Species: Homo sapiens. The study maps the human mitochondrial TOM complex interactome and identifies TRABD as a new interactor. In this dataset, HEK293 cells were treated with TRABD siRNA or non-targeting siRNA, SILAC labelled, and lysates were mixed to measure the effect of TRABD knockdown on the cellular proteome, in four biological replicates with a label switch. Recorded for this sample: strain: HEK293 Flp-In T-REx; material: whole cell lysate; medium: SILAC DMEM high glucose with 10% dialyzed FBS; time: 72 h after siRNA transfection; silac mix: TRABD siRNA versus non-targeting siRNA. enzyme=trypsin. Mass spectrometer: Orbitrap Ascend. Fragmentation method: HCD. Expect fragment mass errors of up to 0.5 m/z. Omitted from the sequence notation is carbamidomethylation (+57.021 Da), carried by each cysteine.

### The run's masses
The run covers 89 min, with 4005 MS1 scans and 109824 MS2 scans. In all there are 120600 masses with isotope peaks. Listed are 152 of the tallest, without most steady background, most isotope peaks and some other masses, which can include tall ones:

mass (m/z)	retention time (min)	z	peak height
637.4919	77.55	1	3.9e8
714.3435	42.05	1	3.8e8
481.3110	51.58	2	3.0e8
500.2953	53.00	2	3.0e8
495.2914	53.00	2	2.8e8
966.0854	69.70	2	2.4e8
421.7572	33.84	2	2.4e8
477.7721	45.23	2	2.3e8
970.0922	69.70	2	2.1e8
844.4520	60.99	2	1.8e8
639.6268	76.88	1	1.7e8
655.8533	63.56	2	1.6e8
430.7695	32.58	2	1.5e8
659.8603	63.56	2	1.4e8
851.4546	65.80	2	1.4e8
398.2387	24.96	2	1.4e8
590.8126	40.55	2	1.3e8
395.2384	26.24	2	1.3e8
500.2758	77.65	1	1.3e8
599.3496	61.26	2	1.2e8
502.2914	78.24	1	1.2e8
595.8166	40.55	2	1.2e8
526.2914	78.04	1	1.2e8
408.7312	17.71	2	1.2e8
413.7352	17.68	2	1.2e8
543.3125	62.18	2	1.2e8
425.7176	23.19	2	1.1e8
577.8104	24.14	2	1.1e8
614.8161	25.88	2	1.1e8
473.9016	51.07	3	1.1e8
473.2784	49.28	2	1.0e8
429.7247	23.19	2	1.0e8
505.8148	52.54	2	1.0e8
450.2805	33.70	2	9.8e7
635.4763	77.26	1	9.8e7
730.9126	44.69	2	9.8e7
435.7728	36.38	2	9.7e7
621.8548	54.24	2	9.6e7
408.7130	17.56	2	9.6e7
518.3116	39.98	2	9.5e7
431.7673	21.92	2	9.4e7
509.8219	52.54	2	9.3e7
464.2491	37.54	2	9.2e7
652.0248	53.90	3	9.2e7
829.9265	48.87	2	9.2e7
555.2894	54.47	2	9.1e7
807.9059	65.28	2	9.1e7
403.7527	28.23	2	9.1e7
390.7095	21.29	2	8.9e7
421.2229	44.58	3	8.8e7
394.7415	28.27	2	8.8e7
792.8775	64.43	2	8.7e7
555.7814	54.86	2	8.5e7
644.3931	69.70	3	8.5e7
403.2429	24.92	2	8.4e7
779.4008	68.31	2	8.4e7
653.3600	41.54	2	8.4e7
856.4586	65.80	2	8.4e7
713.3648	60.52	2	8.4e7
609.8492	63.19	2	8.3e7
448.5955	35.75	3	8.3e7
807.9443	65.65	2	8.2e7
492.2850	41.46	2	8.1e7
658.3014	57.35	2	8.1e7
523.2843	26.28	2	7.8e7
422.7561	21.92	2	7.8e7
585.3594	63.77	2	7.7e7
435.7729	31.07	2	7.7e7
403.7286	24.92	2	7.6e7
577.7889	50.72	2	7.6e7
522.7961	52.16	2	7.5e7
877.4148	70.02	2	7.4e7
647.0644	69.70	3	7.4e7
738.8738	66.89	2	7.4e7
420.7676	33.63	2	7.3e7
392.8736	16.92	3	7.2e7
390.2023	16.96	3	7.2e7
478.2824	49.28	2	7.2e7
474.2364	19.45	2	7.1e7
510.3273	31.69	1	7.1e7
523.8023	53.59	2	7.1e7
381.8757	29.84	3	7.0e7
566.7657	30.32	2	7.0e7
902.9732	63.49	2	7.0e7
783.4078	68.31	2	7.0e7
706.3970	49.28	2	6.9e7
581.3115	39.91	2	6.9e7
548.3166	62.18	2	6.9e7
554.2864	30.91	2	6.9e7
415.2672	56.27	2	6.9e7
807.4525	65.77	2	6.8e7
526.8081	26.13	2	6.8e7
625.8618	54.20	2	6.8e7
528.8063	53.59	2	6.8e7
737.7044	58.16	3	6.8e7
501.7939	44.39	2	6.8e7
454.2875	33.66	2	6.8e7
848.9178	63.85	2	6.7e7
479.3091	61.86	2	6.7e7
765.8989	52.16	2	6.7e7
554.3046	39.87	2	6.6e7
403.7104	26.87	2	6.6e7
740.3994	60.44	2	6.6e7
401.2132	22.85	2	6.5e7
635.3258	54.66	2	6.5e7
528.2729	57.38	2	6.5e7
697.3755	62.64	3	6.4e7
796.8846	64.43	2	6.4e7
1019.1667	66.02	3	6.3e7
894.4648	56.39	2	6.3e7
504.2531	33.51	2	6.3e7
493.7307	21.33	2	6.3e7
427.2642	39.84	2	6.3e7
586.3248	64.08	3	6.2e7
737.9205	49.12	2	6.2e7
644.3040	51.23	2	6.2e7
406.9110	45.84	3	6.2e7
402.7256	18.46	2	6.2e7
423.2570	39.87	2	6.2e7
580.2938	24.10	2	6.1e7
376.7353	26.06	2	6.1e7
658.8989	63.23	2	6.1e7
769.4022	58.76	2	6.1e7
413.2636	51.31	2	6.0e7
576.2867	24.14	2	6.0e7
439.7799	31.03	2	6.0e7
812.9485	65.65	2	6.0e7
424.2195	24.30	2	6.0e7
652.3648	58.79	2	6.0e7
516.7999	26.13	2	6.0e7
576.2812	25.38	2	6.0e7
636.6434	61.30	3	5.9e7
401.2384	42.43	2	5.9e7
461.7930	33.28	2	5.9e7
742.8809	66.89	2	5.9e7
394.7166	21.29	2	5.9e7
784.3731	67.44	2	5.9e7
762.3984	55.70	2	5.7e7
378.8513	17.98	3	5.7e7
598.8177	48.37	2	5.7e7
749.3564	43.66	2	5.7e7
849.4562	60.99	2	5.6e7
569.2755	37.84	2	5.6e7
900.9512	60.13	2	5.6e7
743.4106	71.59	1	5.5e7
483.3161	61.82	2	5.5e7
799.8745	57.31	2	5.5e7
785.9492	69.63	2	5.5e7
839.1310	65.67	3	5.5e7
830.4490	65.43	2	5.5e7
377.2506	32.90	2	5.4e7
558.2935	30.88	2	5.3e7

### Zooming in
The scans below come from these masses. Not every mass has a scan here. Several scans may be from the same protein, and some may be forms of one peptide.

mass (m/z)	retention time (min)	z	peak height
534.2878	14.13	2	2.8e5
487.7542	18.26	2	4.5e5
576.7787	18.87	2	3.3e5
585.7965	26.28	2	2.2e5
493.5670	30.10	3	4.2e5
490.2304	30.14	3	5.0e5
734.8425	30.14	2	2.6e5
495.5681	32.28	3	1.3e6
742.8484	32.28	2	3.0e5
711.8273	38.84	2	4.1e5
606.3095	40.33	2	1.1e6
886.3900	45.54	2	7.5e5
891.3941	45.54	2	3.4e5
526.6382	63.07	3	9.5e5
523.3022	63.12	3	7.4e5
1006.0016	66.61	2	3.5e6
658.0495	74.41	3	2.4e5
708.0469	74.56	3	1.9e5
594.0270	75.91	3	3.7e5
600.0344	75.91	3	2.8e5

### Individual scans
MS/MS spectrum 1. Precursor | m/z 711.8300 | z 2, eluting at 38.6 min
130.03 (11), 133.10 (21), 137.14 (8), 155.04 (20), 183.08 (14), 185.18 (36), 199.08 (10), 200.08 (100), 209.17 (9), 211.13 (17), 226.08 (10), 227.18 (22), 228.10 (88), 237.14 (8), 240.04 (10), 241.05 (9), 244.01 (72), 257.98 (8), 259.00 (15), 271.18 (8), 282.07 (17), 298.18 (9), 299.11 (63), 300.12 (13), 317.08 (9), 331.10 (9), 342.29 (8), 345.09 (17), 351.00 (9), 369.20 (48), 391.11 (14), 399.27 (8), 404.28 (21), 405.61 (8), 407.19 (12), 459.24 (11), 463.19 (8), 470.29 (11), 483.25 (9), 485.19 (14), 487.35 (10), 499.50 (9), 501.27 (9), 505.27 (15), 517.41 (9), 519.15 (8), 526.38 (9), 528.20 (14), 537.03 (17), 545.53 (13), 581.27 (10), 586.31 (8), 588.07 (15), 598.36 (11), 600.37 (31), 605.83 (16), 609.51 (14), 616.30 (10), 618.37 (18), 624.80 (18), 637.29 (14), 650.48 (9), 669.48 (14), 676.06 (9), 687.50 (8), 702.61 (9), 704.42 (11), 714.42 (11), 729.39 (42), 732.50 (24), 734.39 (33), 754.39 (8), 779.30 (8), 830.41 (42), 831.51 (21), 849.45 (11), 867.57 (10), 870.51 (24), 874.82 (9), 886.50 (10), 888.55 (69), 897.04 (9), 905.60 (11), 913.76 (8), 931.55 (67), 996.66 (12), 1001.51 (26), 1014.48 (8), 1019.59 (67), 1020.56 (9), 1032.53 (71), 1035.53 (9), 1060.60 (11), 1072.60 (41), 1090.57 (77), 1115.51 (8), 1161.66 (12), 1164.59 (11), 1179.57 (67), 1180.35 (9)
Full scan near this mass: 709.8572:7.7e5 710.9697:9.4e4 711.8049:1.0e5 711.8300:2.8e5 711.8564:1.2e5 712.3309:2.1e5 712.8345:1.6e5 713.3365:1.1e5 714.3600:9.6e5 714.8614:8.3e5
Best hit: DQFTTTEVNMAR(+10)
Chance of being right: 0.99
Ions assigned: 244.01 -> b2 | 1032.53 -> y9 | 1179.57 -> y10 | 931.55 -> y8 | 369.20 -> y3-18 | 830.41 -> y7 | 729.39 -> y6 | 185.18 -> y1 | 600.37 -> y5 | 227.18 -> b2-17 | 831.51 -> y7 isotope | 391.11 -> b3 | 226.08 -> b2-18 | 501.27 -> y4 | 483.25 -> y4-18 | 1014.48 -> y9-18

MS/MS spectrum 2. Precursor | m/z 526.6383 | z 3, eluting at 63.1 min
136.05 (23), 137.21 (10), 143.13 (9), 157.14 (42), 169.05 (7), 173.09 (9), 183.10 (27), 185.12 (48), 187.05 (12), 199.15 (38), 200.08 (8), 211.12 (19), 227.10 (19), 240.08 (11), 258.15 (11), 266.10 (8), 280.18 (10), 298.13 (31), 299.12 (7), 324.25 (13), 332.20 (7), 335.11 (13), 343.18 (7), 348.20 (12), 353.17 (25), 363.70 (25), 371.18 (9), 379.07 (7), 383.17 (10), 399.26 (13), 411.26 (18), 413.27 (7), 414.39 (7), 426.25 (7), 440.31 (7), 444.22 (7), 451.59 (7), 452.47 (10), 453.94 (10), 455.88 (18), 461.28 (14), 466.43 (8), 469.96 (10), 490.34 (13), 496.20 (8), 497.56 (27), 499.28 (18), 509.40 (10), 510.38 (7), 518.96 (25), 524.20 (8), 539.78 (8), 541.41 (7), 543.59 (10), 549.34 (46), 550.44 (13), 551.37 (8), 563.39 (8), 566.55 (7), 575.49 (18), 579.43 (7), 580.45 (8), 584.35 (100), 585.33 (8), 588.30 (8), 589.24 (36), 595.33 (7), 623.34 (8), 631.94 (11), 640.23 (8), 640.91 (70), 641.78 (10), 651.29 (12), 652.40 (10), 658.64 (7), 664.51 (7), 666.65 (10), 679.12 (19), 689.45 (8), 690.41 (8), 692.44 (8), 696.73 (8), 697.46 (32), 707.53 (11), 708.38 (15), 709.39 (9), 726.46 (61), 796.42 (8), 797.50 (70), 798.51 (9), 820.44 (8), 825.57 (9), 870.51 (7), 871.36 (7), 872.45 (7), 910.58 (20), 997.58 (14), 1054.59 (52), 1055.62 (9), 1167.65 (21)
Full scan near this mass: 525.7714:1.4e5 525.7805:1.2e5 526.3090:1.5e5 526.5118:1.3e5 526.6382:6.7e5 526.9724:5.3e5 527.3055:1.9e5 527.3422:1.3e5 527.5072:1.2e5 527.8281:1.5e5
Best hit: SPILLGSLAHQIYR(+10)
Chance of being right: 0.99
Ions assigned: 584.35 -> y10(2+) | 797.50 -> y6 | 640.91 -> y11(2+) | 726.46 -> y5 | 1054.59 -> y9 | 185.12 -> y1 or b2 | 157.14 -> a2 | 589.24 -> y4 | 697.46 -> y12(2+) or b13(2+) | 298.13 -> b3 | 363.70 -> y5(2+) | 136.05 -> immonium Y | 1167.65 -> y10 | 910.58 -> y7 | 411.26 -> b4 | 499.28 -> y8(2+) | 455.88 -> y7(2+) | 708.38 -> y5-18 | 997.58 -> y8 | 461.28 -> y3 | 399.26 -> y6(2+) | 348.20 -> y2 | 280.18 -> b3-18 | 1055.62 -> y9 isotope | 798.51 -> y6 isotope | 563.39 -> b6-18 | 444.22 -> y3-17

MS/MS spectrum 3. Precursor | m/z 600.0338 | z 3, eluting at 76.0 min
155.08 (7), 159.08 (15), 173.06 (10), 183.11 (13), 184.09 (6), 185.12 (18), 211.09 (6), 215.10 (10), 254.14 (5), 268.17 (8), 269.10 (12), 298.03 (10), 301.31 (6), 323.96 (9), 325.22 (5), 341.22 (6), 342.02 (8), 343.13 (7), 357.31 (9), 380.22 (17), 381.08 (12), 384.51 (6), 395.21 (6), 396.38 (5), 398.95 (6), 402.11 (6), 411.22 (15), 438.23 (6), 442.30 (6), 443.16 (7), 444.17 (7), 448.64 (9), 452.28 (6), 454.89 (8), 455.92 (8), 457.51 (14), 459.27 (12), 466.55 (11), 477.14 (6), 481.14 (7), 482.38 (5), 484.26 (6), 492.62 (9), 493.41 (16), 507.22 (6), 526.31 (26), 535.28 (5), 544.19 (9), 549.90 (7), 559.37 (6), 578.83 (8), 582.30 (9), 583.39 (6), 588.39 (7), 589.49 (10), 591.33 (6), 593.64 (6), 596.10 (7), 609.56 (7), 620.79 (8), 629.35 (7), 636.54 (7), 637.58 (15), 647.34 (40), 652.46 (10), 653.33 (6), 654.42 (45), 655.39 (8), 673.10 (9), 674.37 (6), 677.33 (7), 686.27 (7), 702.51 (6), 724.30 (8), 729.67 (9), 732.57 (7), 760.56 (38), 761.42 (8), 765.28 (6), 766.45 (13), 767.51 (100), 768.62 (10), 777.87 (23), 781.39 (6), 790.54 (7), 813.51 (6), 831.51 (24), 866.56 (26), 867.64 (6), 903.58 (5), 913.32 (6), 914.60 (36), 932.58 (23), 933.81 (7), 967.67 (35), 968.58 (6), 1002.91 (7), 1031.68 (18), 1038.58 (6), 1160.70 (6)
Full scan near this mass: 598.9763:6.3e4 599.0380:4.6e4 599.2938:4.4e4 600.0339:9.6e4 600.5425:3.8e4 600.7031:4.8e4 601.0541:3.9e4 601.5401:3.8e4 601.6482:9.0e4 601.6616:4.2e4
Best hit: K(+8)GSVPLGLATVLQDLLR(+10)
Chance of being right: 0.99
Ions assigned: 767.51 -> y6 | 654.42 -> y5 | 647.34 -> b7 | 760.56 -> b8 | 914.60 -> b10-18 | 967.67 -> y8 | 866.56 -> y7 | 526.31 -> y4 | 831.51 -> b9 or y16(2+) | 932.58 -> b10 | 1031.68 -> b11 | 185.12 -> y1 | 380.22 -> b4 | 411.22 -> y3 | 459.27 -> b5-18 | 768.62 -> y6 isotope | 652.46 -> y12-18(2+) | 761.42 -> b8 isotope | 655.39 -> y5 isotope | 629.35 -> b7-18 | 813.51 -> b9-18 | 484.26 -> y8(2+) | 968.58 -> y8 isotope | 1038.58 -> y9 | 867.64 -> y7 isotope

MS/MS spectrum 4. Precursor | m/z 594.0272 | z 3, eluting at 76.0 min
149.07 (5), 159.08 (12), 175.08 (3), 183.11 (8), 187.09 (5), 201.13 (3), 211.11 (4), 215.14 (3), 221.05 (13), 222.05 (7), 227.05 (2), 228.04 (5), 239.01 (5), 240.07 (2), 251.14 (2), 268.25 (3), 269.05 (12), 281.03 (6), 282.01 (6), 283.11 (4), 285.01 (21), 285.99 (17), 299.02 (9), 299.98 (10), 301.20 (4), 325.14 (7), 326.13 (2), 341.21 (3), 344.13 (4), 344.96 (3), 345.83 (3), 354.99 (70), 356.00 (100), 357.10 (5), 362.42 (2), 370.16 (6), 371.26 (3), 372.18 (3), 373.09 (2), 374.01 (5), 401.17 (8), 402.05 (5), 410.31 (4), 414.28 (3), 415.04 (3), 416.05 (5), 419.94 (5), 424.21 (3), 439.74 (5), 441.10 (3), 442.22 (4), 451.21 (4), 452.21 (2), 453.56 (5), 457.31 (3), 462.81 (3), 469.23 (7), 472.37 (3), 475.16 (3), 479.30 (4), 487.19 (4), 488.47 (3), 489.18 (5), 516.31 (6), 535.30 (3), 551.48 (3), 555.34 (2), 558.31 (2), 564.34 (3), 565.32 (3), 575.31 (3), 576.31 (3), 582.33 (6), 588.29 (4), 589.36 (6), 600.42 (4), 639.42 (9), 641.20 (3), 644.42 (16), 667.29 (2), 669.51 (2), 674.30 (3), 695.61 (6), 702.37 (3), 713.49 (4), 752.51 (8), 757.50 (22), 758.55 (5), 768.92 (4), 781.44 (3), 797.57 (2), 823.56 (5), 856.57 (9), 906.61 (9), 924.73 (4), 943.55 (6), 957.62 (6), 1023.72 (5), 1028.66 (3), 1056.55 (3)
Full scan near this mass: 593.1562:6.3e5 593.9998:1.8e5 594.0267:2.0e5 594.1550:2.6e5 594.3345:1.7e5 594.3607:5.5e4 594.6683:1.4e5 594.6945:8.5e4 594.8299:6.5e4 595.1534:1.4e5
Best hit: KGSVPLGLATVLQDLLR
Chance of being right: 0.98
Ions assigned: 757.50 -> y6 | 644.42 -> y5 | 639.42 -> b7 | 906.61 -> b10-18 | 856.57 -> y7 | 401.17 -> y3 | 752.51 -> b8 | 469.23 -> b5 | 582.33 -> b6 | 516.31 -> y4 | 957.62 -> y8 | 758.55 -> y6 isotope | 823.56 -> b9 | 1023.72 -> b11 | 479.30 -> y8(2+) | 1028.66 -> y9 | 372.18 -> b4 | 564.34 -> b6-18 | 175.08 -> y1

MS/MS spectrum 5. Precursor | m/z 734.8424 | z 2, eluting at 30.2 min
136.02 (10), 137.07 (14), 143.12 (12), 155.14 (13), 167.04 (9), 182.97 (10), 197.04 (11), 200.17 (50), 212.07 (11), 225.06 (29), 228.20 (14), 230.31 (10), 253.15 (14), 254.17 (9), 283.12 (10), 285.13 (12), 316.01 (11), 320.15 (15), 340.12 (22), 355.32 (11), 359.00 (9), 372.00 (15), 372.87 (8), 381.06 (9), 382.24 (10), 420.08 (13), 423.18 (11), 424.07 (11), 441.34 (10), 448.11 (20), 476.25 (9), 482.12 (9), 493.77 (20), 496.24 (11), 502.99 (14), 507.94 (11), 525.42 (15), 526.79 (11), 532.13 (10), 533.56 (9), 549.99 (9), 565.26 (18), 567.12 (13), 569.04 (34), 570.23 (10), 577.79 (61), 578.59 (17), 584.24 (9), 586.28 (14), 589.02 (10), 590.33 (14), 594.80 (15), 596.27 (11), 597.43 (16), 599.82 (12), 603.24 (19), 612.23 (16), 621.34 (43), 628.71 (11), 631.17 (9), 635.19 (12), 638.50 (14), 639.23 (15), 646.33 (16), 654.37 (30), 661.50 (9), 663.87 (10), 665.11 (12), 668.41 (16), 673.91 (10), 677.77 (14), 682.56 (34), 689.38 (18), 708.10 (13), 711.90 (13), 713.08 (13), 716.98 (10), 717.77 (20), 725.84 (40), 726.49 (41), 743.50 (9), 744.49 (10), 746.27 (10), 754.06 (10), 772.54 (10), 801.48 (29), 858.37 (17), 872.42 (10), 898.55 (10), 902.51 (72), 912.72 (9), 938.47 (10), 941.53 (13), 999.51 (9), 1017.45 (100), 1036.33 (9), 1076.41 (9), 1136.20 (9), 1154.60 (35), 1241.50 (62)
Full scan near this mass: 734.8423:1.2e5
Best hit: NISHDTFGTTYGR
Chance of being right: 0.99
Ions assigned: 1017.45 -> y9 | 902.51 -> y8 | 1241.50 -> y11 | 577.79 -> y10(2+) | 200.17 -> a2 | 621.34 -> y11(2+) | 725.84 -> prec-18(2+) | 1154.60 -> y10 | 569.04 -> y10-18(2+) | 654.37 -> y6 | 801.48 -> y7 | 597.43 -> y5 | 668.41 -> b6 | 228.20 -> b2 | 496.24 -> y4 | 872.42 -> b8 | 136.02 -> immonium Y | 999.51 -> y9-18

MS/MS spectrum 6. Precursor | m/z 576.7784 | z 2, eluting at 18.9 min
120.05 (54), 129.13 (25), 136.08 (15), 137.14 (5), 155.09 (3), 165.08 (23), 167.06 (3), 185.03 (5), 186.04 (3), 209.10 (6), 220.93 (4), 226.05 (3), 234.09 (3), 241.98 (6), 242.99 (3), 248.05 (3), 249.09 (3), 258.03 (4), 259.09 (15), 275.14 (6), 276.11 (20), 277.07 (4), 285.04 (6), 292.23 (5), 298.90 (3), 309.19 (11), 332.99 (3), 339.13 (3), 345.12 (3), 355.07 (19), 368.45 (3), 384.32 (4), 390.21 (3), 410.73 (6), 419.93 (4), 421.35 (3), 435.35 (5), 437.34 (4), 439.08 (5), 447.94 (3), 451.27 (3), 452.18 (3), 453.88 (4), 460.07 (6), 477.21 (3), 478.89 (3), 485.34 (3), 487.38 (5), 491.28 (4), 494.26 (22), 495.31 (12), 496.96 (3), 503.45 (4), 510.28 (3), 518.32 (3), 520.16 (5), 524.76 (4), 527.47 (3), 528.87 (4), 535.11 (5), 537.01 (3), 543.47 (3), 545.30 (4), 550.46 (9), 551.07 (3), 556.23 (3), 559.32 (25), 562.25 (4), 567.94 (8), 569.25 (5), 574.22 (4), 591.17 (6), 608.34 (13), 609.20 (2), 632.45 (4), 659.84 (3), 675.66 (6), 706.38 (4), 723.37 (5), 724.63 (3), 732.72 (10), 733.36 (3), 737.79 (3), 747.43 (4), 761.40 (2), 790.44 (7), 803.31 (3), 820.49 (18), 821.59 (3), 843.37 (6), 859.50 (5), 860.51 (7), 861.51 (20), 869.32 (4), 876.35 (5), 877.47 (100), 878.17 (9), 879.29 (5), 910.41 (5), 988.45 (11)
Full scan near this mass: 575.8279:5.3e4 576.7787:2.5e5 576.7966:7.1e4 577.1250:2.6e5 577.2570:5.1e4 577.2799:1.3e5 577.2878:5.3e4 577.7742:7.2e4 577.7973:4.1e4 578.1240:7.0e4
Best hit: FQGPDNGQGPK(+8)
Chance of being right: 0.99
Ions assigned: 877.47 -> y9 | 494.26 -> y5 | 276.11 -> b2 | 820.49 -> y8 | 259.09 -> b2-17 | 608.34 -> y6 | 988.45 -> y10-17 | 309.19 -> y3 | 567.94 -> prec-18(2+) | 292.23 -> y3-17 | 723.37 -> y7 | 545.30 -> b5 | 258.03 -> b2-18 | 437.34 -> y4 | 155.09 -> y1 | 821.59 -> y8 isotope | 609.20 -> y6 isotope

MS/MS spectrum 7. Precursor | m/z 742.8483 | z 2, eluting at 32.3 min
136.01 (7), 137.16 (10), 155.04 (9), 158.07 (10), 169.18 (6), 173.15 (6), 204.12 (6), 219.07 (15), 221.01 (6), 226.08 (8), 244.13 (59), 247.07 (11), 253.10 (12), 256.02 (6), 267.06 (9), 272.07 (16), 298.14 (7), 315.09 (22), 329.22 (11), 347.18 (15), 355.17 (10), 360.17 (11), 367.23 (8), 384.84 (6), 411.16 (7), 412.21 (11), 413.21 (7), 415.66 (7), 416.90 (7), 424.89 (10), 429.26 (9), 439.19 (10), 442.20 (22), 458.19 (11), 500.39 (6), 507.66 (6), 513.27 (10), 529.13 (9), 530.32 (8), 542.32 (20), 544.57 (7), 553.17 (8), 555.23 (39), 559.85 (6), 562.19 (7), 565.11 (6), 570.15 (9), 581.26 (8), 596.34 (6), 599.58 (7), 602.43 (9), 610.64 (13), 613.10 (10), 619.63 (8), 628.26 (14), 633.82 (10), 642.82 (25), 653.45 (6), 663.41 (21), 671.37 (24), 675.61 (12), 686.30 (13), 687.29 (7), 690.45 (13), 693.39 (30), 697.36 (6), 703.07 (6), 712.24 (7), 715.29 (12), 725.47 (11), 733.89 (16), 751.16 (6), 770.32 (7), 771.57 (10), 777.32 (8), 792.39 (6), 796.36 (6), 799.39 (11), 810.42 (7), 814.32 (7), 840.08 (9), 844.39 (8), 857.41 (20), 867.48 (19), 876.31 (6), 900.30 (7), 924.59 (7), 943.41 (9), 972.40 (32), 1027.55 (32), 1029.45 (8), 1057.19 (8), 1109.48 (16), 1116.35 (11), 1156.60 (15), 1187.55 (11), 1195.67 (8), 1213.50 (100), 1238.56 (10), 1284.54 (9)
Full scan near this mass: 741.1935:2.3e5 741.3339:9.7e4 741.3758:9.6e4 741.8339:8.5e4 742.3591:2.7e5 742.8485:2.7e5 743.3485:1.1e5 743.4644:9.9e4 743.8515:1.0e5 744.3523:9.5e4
Best hit: VFEHDSVELNCK(+8)
Chance of being right: 0.99
Ions assigned: 555.23 -> y9(2+) | 972.40 -> y8 | 693.39 -> y11(2+) | 671.37 -> y5 | 315.09 -> y2 | 542.32 -> y4 | 857.41 -> y7 | 733.89 -> prec-18(2+) | 1109.48 -> y9 | 219.07 -> a2 | 628.26 -> b5 | 715.29 -> b6 | 247.07 -> b2 | 1238.56 -> y10 | 137.16 -> y1-18 | 513.27 -> b4 | 429.26 -> y3 | 155.04 -> y1 | 943.41 -> b8 | 770.32 -> y6 | 814.32 -> b7 | 298.14 -> y2-17 | 411.16 -> y3-18 | 796.36 -> b7-18 | 697.36 -> b6-18

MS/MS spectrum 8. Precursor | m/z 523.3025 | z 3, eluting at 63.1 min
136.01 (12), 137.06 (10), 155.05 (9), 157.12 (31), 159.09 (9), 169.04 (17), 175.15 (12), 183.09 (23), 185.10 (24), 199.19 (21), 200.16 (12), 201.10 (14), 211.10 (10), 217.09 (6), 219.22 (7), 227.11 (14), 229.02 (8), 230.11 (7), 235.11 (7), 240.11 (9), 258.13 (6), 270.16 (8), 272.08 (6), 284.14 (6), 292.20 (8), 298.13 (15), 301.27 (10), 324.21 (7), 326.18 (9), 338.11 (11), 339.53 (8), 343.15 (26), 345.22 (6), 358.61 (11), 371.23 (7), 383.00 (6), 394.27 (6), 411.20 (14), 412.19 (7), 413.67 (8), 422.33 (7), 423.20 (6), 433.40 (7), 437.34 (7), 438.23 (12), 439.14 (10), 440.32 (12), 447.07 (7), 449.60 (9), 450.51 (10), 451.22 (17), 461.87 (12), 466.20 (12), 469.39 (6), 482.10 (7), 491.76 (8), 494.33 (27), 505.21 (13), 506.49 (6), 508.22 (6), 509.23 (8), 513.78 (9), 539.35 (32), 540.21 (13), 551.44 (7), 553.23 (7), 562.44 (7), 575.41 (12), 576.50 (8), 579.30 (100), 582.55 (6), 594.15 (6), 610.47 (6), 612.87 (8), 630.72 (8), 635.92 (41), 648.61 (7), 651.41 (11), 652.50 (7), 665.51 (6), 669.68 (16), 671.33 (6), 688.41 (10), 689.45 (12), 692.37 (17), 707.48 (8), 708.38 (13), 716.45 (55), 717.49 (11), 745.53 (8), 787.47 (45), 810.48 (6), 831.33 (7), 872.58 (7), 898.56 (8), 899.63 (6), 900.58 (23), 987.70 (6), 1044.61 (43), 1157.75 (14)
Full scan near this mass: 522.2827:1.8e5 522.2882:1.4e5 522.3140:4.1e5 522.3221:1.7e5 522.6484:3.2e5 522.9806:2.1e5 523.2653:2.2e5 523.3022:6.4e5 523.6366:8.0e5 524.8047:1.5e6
Compared with scan 2, this peptide measures about 10.01 Da lighter. Shared peaks include scan 2's b3 and b4. Shifted by that mass: that scan's y2 to 338.11, y3 to 451.22, y4 to 579.30, y5 to 716.45, y6 to 787.47.
Best hit: SPILLGSLAHQIYR
Chance of being right: 0.99
Ions assigned: 579.30 -> y4 | 716.45 -> y5 | 787.47 -> y6 | 1044.61 -> y9 | 635.92 -> y11(2+) | 157.12 -> a2 or y1-18 | 494.33 -> y8(2+) or y13(3+) | 185.10 -> b2 | 900.58 -> y7 | 451.22 -> y3 | 692.37 -> y12(2+) | 298.13 -> b3 | 1157.75 -> y10 | 411.20 -> b4 | 136.01 -> immonium Y | 175.15 -> y1 | 717.49 -> y5 isotope | 338.11 -> y2 | 270.16 -> a3 | 987.70 -> y8

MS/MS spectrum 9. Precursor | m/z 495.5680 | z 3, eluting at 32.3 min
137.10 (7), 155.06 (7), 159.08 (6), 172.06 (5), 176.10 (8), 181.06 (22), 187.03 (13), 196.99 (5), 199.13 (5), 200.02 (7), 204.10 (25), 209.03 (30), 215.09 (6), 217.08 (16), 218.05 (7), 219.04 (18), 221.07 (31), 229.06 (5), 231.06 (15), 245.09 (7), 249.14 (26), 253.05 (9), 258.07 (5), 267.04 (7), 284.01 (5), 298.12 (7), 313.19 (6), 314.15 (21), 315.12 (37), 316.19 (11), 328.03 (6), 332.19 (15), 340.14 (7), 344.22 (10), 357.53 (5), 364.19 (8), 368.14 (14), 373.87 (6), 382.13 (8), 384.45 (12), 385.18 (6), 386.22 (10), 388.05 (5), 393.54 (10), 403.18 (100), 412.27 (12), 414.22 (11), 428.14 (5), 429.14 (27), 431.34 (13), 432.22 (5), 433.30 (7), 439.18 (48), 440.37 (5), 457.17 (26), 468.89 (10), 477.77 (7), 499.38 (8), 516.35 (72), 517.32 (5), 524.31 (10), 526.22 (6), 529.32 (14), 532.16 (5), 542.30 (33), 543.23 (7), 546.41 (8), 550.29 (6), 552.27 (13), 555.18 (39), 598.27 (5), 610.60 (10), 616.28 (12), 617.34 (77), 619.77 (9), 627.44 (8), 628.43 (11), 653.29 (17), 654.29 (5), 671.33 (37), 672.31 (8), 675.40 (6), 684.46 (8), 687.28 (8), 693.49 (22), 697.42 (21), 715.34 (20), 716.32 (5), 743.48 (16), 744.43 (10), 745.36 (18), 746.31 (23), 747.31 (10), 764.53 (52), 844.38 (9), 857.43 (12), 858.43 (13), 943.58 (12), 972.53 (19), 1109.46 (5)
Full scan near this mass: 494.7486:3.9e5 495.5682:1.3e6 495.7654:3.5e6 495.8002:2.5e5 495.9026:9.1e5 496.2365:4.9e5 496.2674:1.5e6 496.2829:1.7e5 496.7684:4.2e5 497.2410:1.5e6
The same neutral mass as scan 7, in a different charge state and at about the same time. Recurring here: that scan's y2, y4, y5, y7, y8, y9, y9(2+) and y11(2+).
Best hit: VFEHDSVELNCK(+8)
Chance of being right: 0.99
Ions assigned: 555.18 -> y9(2+) | 315.12 -> y2 | 671.33 -> y5 | 542.30 -> y4 | 429.14 -> y3 or y7(2+) | 693.49 -> y11(2+) | 715.34 -> b6 | 972.53 -> y8 | 653.29 -> y5-18 | 857.43 -> y7 | 628.43 -> b5 | 524.31 -> y4-18 | 619.77 -> y10(2+) | 684.46 -> y11-18(2+) | 672.31 -> y5 isotope | 543.23 -> y4 isotope | 137.10 -> y1-18 | 298.12 -> y2-17 | 155.06 -> y1 | 477.77 -> y8-18(2+) | 215.09 -> y3(2+) | 1109.46 -> y9 | 229.06 -> b2-18 | 716.32 -> b6 isotope

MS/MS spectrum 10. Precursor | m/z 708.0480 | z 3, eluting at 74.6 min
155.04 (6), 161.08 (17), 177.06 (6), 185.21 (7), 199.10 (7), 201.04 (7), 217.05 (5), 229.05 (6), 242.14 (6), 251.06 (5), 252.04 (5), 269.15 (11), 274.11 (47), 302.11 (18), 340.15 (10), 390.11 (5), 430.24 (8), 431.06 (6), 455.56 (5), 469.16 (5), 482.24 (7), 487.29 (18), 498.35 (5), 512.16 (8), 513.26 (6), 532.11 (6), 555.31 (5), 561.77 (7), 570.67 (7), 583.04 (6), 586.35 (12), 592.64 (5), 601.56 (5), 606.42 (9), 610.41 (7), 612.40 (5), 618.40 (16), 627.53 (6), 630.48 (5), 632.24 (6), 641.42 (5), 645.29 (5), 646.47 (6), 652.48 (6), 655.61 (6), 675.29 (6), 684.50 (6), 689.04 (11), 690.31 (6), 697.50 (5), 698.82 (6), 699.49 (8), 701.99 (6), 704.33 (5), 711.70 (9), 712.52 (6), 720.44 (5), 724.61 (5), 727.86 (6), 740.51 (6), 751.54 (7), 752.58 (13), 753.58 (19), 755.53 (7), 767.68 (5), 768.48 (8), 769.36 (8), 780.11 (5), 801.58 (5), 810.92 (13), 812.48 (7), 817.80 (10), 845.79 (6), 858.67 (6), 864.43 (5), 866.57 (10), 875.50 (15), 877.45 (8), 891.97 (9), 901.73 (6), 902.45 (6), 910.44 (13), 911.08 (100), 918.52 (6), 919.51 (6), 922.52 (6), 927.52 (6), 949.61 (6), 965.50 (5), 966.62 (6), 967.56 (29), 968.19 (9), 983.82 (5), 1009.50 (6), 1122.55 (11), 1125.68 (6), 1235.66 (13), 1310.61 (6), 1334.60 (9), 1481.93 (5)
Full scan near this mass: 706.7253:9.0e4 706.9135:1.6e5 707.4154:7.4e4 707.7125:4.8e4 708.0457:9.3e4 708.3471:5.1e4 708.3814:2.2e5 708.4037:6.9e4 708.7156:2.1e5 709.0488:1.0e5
Best hit: MLQEDELR(+10)DAVLLVFANK(+8)
Chance of being right: 0.99
Ions assigned: 753.58 -> y13(2+) | 487.29 -> y4 | 875.50 -> y15(2+) | 810.92 -> y14(2+) | 586.35 -> y5 | 269.15 -> y2 | 689.04 -> y12(2+) | 1122.55 -> b9-18 | 340.15 -> y3 | 866.57 -> y15-18(2+) | 606.42 -> b10(2+) | 891.97 -> b15(2+) | 699.49 -> y6 | 430.24 -> b7(2+) | 812.48 -> y7 | 927.52 -> b16(2+) | 155.04 -> y1 | 1310.61 -> b11 | 217.05 -> a2

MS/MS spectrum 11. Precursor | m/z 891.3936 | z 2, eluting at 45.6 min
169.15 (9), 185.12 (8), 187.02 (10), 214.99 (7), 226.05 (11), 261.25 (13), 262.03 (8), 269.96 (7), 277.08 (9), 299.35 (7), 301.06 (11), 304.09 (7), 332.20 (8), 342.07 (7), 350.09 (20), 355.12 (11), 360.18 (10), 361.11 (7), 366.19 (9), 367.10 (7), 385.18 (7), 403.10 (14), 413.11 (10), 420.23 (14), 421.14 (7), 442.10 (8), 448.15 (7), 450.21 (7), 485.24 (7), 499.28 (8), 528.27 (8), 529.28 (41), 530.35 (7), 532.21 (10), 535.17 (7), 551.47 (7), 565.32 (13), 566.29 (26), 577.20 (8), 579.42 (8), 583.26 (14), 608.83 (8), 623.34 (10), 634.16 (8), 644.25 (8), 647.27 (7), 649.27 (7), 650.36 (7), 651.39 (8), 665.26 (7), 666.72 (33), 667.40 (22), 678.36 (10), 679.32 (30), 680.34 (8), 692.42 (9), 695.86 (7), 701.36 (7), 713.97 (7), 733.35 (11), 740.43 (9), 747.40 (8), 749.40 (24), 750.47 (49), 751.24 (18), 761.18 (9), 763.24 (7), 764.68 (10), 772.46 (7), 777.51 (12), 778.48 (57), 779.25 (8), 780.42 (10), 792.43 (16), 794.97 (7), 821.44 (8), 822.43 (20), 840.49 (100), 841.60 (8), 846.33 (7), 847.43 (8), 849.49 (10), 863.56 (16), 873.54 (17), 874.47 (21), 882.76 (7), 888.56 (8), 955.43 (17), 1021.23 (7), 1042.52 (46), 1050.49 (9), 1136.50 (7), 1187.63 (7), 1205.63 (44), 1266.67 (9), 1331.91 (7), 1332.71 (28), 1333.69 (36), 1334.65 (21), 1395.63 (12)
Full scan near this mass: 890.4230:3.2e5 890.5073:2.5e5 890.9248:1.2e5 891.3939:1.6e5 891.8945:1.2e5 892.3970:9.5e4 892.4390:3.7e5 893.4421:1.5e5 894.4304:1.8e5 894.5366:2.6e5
Best hit: ADNFEYSDPVDGSISR(+10)
Chance of being right: 0.99
Ions assigned: 840.49 -> y8 | 1042.52 -> y10 | 1205.63 -> y11 | 529.28 -> y5 | 1334.65 -> y12 | 822.43 -> y8-18 | 955.43 -> y9 | 420.23 -> a4 | 301.06 -> b3 | 187.02 -> b2 | 740.43 -> b6 | 169.15 -> b2-18 | 644.25 -> y6 | 577.20 -> b5 | 185.12 -> y1 | 841.60 -> y8 isotope | 530.35 -> y5 isotope | 385.18 -> y3 | 1187.63 -> y11-18 | 448.15 -> b4

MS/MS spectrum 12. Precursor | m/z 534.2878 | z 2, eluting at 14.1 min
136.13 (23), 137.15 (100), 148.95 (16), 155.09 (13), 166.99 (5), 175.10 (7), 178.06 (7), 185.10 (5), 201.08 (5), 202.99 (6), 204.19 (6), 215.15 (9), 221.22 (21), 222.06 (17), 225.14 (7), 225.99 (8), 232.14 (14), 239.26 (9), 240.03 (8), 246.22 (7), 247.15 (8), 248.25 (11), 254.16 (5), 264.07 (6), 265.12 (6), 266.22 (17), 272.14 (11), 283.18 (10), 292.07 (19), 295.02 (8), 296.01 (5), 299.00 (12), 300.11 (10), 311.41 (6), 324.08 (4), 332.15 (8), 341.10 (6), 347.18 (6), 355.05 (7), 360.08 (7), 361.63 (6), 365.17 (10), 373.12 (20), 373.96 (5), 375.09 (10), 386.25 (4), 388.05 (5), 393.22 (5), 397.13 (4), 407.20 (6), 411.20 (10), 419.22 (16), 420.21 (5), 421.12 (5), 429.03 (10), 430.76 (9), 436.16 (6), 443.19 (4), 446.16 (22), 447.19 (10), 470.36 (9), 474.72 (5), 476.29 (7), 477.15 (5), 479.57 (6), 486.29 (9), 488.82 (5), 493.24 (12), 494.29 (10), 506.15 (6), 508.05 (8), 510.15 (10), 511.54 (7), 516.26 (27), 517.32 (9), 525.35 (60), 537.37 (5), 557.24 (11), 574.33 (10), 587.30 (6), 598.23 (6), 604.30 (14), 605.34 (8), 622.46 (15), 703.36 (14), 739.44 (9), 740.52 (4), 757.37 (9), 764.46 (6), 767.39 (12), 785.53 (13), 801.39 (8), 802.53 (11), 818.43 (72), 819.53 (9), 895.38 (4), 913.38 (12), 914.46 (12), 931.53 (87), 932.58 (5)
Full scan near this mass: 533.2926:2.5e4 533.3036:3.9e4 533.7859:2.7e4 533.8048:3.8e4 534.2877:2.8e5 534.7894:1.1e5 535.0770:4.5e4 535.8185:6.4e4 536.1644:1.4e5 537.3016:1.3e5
Best hit: K(+8)LDEQYQK(+8)
Chance of being right: 0.99
Ions assigned: 137.15 -> y1-18 | 931.53 -> y7 | 818.43 -> y6 | 525.35 -> prec-18(2+) | 136.13 -> immonium Y | 446.16 -> y3 | 266.22 -> y2-17 | 622.46 -> b5 | 604.30 -> b5-18 | 232.14 -> b2-18 | 703.36 -> y5 | 155.09 -> y1 | 785.53 -> b6 | 767.39 -> b6-18 | 913.38 -> b7 | 283.18 -> y2 | 574.33 -> y4 | 365.17 -> b3 | 819.53 -> y6 isotope | 801.39 -> y6-17 | 476.29 -> b4-18 | 347.18 -> b3-18 | 932.58 -> y7 isotope | 895.38 -> b7-18

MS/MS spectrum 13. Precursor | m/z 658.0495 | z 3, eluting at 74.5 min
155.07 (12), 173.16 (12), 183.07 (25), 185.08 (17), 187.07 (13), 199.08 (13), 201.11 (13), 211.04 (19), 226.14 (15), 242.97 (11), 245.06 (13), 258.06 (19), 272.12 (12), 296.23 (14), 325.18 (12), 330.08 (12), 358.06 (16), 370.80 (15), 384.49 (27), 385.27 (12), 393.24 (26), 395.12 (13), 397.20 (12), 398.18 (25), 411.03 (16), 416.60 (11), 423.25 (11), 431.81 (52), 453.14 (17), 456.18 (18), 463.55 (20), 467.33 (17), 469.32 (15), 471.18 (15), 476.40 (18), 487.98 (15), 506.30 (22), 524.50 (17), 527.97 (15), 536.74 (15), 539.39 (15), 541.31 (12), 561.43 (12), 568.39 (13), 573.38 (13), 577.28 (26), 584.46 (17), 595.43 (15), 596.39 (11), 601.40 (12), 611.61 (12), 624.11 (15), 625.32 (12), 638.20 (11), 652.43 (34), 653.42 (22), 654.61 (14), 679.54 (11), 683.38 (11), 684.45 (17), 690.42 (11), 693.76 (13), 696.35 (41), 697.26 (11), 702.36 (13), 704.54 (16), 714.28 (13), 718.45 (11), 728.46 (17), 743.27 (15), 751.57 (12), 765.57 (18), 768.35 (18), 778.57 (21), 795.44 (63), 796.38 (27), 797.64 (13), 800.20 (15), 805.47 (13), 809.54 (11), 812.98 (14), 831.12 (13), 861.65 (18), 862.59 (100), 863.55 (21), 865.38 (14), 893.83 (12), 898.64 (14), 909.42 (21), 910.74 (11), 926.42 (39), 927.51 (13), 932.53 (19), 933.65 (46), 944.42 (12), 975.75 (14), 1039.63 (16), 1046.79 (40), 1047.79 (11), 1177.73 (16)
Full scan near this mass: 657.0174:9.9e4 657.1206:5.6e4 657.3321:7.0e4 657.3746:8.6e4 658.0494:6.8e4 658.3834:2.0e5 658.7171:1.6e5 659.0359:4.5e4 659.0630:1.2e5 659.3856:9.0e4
Best hit: INQDPQVMLAPLISIALK(+8)
Chance of being right: 0.99
Ions assigned: 862.59 -> y8 | 795.44 -> b7 | 431.81 -> y8(2+) | 933.65 -> y9 | 696.35 -> b6 | 1046.79 -> y10 | 926.42 -> b8 | 652.43 -> y6 | 796.38 -> b7 isotope | 863.55 -> y8 isotope | 909.42 -> b8-17 or b17(2+) | 765.57 -> y7 | 467.33 -> y9(2+) | 1177.73 -> y11 | 1039.63 -> b9 | 471.18 -> b4 | 539.39 -> y5 | 927.51 -> b8 isotope | 568.39 -> b5 | 751.57 -> y14(2+) | 155.07 -> y1 | 697.26 -> b6 isotope | 1047.79 -> y10 isotope

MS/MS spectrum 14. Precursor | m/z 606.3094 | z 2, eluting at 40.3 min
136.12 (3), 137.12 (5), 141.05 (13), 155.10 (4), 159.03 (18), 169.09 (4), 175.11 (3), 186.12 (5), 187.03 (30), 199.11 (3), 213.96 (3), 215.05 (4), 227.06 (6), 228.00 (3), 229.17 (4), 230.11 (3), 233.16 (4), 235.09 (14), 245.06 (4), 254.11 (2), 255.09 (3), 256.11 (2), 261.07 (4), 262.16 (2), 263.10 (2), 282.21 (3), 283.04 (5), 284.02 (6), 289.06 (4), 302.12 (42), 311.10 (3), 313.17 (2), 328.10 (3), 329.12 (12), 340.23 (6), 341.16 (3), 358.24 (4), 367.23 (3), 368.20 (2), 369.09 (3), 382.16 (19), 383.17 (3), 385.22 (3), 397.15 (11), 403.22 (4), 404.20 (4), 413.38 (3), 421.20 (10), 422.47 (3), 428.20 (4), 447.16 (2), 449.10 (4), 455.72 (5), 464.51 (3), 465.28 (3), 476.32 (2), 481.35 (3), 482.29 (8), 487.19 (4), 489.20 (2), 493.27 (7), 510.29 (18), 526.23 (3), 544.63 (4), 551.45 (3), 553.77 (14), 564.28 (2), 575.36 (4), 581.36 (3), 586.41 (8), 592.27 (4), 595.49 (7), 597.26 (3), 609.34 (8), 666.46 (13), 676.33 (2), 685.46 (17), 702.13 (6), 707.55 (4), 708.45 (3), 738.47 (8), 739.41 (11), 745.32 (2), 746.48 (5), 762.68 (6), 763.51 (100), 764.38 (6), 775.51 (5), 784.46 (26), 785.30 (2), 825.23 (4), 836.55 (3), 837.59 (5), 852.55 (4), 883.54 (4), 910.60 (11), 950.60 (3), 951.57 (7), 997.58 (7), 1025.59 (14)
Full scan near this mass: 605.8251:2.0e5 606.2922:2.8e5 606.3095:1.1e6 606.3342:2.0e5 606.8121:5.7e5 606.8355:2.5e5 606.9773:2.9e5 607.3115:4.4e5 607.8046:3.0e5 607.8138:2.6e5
Best hit: GEDFPANNIVK(+8)
Chance of being right: 0.99
Ions assigned: 763.51 -> y7 | 302.12 -> b3 | 187.03 -> b2 | 382.16 -> y7(2+) | 159.03 -> a2 | 1025.59 -> y9 | 666.46 -> y6 | 910.60 -> y8 | 421.20 -> a4 | 595.49 -> y5 | 764.38 -> y7 isotope | 137.12 -> y1-18 | 746.48 -> y7-17 | 169.09 -> b2-18 | 155.10 -> y1 | 367.23 -> y3 | 481.35 -> y4

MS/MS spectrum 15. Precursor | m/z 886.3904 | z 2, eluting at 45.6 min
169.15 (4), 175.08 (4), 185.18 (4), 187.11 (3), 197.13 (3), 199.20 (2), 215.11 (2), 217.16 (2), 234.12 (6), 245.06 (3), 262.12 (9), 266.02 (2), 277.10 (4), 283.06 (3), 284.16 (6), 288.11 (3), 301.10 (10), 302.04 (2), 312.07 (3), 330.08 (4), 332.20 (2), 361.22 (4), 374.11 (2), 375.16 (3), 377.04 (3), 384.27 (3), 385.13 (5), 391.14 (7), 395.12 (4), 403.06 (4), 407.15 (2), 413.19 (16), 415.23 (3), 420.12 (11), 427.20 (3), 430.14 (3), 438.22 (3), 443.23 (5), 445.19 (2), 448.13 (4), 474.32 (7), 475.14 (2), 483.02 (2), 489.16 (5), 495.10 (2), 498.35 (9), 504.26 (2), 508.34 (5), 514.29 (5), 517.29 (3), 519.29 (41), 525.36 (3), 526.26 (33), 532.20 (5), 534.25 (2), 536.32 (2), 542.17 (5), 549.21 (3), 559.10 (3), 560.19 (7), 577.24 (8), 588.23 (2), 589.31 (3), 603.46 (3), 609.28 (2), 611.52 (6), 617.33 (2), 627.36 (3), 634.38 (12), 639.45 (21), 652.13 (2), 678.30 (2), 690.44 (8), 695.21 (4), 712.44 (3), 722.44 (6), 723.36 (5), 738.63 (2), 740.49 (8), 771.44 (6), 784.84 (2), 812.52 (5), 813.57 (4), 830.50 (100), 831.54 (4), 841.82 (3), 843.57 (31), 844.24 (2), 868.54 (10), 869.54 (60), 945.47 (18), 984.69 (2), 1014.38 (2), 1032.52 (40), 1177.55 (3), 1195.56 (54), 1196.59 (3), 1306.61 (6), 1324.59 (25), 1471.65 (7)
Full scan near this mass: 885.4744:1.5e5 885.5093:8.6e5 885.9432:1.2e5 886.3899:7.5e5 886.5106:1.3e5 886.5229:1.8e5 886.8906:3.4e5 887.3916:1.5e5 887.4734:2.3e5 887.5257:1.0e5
Compared with scan 11, the neutral mass is about 10.01 Da lighter. The peaks in common include that scan's b2, b3, b4, b5 and b6. Moved by the same mass: that scan's y1 to 175.08, y3 to 375.16, y5 to 519.29, y6 to 634.38, y8 to 830.50.
Best hit: ADNFEYSDPVDGSISR
Chance of being right: 0.99
Ions assigned: 830.50 -> y8 | 1195.56 -> y11 | 519.29 -> y5 | 1032.52 -> y10 | 1324.59 -> y12 | 945.47 -> y9 | 634.38 -> y6 | 420.12 -> a4 | 301.10 -> b3 | 262.12 -> y2 | 740.49 -> b6 | 577.24 -> b5 | 1471.65 -> y13 | 560.19 -> b5-17 | 1306.61 -> y12-18 | 284.16 -> b3-17 | 812.52 -> y8-18 | 448.13 -> b4 | 831.54 -> y8 isotope | 175.08 -> y1 | 169.15 -> b2-18 | 430.14 -> b4-18 | 283.06 -> b3-18 | 375.16 -> y3 | 1177.55 -> y11-18 | 549.21 -> a5 | 187.11 -> b2 | 1196.59 -> y11 isotope | 617.33 -> y6-17

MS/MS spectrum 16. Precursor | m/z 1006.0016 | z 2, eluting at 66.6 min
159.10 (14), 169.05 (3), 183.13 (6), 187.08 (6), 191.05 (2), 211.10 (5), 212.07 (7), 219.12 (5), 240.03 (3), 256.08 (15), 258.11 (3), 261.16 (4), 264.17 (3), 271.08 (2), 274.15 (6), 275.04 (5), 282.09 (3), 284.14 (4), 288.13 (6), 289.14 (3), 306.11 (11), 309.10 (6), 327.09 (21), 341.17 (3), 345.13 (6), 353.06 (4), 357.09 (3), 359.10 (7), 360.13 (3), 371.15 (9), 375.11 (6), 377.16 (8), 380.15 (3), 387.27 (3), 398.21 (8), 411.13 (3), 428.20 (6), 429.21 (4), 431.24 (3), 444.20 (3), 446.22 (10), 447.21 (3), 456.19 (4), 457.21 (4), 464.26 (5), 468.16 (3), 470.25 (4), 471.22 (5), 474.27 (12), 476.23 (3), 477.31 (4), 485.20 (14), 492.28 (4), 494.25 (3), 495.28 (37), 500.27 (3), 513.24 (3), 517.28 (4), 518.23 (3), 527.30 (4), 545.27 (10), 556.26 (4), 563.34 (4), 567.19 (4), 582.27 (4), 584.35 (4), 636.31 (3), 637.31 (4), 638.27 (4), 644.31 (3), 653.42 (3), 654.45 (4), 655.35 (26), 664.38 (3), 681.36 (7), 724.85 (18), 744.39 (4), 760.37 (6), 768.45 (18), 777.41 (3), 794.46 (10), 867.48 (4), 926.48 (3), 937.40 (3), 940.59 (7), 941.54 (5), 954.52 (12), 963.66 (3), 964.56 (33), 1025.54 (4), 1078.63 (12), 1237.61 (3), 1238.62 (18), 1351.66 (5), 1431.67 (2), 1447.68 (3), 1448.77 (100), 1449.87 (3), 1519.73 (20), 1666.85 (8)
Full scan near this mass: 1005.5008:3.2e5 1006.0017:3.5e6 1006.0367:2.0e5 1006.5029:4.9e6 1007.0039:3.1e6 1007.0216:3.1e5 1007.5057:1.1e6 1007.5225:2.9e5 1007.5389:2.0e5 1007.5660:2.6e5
Best hit: SVSAFAPICNPVLCPWGK(+8)
Chance of being right: 0.99
Ions assigned: 1448.77 -> y12 | 495.28 -> y4 | 964.56 -> y8 | 655.35 -> y5 | 327.09 -> b4-18 | 1519.73 -> y13 | 1238.62 -> y10 | 768.45 -> y6 | 724.85 -> y12(2+) | 256.08 -> b3-18 | 1078.63 -> y9 | 474.27 -> b5-18 | 545.27 -> b6-18 | 398.21 -> y3 | 1666.85 -> y14 | 212.07 -> y2 | 274.15 -> b3 | 187.08 -> b2 | 345.13 -> b4 | 464.26 -> a5 | 1351.66 -> y11 | 492.28 -> b5 | 638.27 -> y5-17 | 477.31 -> y4-18 | 563.34 -> b6 | 867.48 -> y7 | 637.31 -> y5-18 | 169.05 -> b2-18 | 1449.87 -> y12 isotope | 1431.67 -> y12-17

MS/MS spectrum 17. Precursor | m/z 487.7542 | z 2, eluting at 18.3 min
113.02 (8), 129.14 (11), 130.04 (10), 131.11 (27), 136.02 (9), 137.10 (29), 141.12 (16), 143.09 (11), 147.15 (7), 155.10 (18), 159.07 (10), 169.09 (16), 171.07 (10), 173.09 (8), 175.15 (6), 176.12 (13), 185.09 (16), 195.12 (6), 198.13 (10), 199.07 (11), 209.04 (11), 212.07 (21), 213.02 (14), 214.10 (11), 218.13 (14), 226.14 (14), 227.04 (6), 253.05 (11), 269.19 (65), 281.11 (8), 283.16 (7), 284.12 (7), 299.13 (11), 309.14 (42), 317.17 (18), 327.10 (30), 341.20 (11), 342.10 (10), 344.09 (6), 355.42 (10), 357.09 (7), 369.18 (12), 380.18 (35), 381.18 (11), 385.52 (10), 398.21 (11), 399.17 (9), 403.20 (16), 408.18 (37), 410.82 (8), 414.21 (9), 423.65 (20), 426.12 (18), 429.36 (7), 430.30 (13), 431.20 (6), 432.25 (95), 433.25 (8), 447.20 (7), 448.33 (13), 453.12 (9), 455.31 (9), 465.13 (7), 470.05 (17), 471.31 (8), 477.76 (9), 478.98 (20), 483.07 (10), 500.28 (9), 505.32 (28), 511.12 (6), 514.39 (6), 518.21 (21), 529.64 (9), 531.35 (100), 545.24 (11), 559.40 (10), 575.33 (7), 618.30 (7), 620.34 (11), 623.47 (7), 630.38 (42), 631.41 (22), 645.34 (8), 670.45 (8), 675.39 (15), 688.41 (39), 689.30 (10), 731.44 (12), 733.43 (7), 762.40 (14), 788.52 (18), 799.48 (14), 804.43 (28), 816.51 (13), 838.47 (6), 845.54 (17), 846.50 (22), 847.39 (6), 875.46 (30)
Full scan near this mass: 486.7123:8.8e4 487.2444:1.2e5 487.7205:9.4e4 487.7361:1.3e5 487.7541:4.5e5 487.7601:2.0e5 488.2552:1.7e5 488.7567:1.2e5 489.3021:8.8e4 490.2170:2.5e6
Best hit: EGGTVVYGGK(+8)
Chance of being right: 0.99
Ions assigned: 531.35 -> y5 | 432.25 -> y4 | 269.19 -> y3 | 630.38 -> y6 | 688.41 -> b7-18 | 327.10 -> b4-18 | 137.10 -> y1-18 | 631.41 -> y6 isotope | 212.07 -> y2 | 478.98 -> prec-18(2+) | 788.52 -> y8 | 155.10 -> y1 | 317.17 -> a4 | 845.54 -> y9 | 169.09 -> b2-18 | 226.14 -> b3-18 | 731.44 -> y7 | 159.07 -> a2 | 689.30 -> b7-18 isotope | 136.02 -> immonium Y | 433.25 -> y4 isotope | 195.12 -> y2-17

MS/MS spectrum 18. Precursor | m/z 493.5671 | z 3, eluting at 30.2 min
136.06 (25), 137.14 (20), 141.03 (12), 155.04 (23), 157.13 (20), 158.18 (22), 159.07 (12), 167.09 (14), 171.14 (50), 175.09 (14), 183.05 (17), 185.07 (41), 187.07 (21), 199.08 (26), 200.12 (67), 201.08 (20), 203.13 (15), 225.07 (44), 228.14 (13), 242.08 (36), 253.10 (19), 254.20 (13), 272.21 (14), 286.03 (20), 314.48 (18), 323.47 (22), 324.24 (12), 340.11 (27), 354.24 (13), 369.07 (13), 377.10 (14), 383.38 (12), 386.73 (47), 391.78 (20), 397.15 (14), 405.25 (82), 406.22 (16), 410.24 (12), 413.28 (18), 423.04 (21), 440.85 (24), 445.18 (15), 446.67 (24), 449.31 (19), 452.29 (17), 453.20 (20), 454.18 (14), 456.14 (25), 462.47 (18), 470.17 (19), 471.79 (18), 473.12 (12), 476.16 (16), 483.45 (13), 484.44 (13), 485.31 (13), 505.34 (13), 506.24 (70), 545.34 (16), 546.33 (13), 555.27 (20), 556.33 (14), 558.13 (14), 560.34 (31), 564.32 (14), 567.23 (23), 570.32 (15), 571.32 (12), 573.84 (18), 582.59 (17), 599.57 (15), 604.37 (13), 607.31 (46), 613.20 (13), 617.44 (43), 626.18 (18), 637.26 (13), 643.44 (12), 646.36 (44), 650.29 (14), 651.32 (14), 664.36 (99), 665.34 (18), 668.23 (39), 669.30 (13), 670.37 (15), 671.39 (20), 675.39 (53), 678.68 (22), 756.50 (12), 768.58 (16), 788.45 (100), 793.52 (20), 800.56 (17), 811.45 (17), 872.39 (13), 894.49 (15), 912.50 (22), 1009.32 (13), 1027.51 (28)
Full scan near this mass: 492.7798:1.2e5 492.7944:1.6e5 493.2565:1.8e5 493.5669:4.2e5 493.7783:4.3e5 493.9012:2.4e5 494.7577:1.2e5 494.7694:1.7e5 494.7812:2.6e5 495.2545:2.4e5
Relative to scan 5, the neutral mass is about 10.01 Da heavier. The peaks in common include that scan's b2, b6 and b8. Moved by the same mass: scan 5's y4 to 506.24, y5 to 607.31, y6 to 664.36, y7 to 811.45, y8 to 912.50.
Best hit: NISHDTFGTTYGR(+10)
Chance of being right: 0.99
Ions assigned: 664.36 -> y6 | 405.25 -> y3 | 506.24 -> y4 | 200.12 -> a2 | 607.31 -> y5 | 225.07 -> y2-17 | 185.07 -> y1 | 668.23 -> b6 | 242.08 -> y2 | 1027.51 -> y9 | 136.06 -> immonium Y | 567.23 -> b5 | 912.50 -> y8 | 626.18 -> y11(2+) | 665.34 -> y6 isotope | 811.45 -> y7 | 452.29 -> b4 | 167.09 -> y1-18 | 650.29 -> b6-18 | 228.14 -> b2 | 669.30 -> b6 isotope | 872.39 -> b8

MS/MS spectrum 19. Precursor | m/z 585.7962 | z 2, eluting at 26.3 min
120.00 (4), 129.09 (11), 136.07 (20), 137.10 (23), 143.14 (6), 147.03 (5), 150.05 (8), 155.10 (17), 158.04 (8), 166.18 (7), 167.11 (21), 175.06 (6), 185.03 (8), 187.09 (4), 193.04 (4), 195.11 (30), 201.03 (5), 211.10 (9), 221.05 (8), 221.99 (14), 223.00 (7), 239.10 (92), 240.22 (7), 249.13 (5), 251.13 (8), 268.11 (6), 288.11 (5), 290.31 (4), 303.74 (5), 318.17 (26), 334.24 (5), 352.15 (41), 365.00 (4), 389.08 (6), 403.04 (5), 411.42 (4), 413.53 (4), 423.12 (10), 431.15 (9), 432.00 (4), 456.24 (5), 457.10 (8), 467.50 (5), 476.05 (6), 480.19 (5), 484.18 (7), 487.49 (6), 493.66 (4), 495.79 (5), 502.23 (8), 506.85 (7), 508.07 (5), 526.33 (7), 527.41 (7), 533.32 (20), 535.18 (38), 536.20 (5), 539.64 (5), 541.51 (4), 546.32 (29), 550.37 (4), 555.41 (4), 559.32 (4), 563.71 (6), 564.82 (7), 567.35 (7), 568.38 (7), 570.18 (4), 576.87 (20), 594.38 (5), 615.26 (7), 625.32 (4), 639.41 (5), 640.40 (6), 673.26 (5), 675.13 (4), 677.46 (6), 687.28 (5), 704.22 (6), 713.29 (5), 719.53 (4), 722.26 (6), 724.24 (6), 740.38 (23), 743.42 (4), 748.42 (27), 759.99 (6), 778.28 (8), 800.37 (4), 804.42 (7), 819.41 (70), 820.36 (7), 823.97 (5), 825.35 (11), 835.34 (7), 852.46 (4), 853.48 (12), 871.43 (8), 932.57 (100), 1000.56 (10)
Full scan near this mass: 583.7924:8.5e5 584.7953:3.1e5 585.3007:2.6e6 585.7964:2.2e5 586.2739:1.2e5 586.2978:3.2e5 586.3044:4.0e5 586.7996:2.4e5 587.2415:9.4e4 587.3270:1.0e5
Best hit: THLASDDLYK(+8)
Chance of being right: 0.99
Ions assigned: 932.57 -> y8 | 239.10 -> b2 | 819.41 -> y7 | 352.15 -> b3 | 535.18 -> y9(2+) | 546.32 -> y4 | 748.42 -> y6 | 318.17 -> y2 | 137.10 -> y1-18 | 740.38 -> b7 | 576.87 -> prec-18(2+) | 136.07 -> immonium Y | 155.10 -> y1 | 853.48 -> b8 | 825.35 -> a8 | 423.12 -> b4 | 211.10 -> a2 | 431.15 -> y3 | 221.05 -> b2-18 | 835.34 -> b8-18 | 820.36 -> y7 isotope | 722.26 -> b7-18 | 334.24 -> b3-18 | 625.32 -> b6

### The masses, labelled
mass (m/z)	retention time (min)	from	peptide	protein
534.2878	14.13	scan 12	K(+8)LDEQYQK(+8)	VBP1
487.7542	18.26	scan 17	EGGTVVYGGK(+8)	ALDH7A1
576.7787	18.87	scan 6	FQGPDNGQGPK(+8)	TXNL1
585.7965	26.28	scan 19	THLASDDLYK(+8)	RPF2
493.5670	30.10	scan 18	NISHDTFGTTYGR(+10)	RPF2
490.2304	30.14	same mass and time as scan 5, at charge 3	NISHDTFGTTYGR	RPF2
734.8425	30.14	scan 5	NISHDTFGTTYGR	RPF2
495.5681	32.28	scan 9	VFEHDSVELNCK(+8)	ESD
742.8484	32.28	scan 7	VFEHDSVELNCK(+8)	ESD
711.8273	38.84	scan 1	DQFTTTEVNMAR(+10)	VBP1
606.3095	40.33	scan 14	GEDFPANNIVK(+8)	SSR1
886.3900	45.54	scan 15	ADNFEYSDPVDGSISR	PGM1
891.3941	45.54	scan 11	ADNFEYSDPVDGSISR(+10)	PGM1
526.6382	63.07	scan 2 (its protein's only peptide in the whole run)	SPILLGSLAHQIYR(+10)	HIBADH (rests on one peptide)
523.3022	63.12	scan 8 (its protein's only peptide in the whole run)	SPILLGSLAHQIYR	HIBADH (rests on one peptide)
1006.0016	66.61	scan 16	SVSAFAPICNPVLCPWGK(+8)	ESD
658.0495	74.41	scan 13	INQDPQVMLAPLISIALK(+8)	PGM1
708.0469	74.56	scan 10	MLQEDELR(+10)DAVLLVFANK(+8)	ARF5
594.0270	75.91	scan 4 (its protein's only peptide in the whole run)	KGSVPLGLATVLQDLLR	CHMP7 (rests on one peptide)
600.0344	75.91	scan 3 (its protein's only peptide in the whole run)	K(+8)GSVPLGLATVLQDLLR(+10)	CHMP7 (rests on one peptide)

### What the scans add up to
- Scans 1 and 12: 2 peptides of Prefoldin subunit 3 (VBP1, P61758). These scans cover residues 52-59 and 167-178 of its 197 residues.
- Scans 5, 18 and 19: 2 peptides of Ribosome production factor 2 homolog (RPF2, Q9H7B2). These scans cover residues 228-237 and 253-265 of its 306 residues.
- Scans 7, 9 and 16: 2 peptides of S-formylglutathione hydrolase (ESD, P10768). These scans cover residues 18-29 and 168-185 of its 282 residues.
- Scans 11, 13 and 15: 2 peptides of Phosphoglucomutase-1 (PGM1, P36871). These scans cover residues 471-486 and 528-545 of its 562 residues.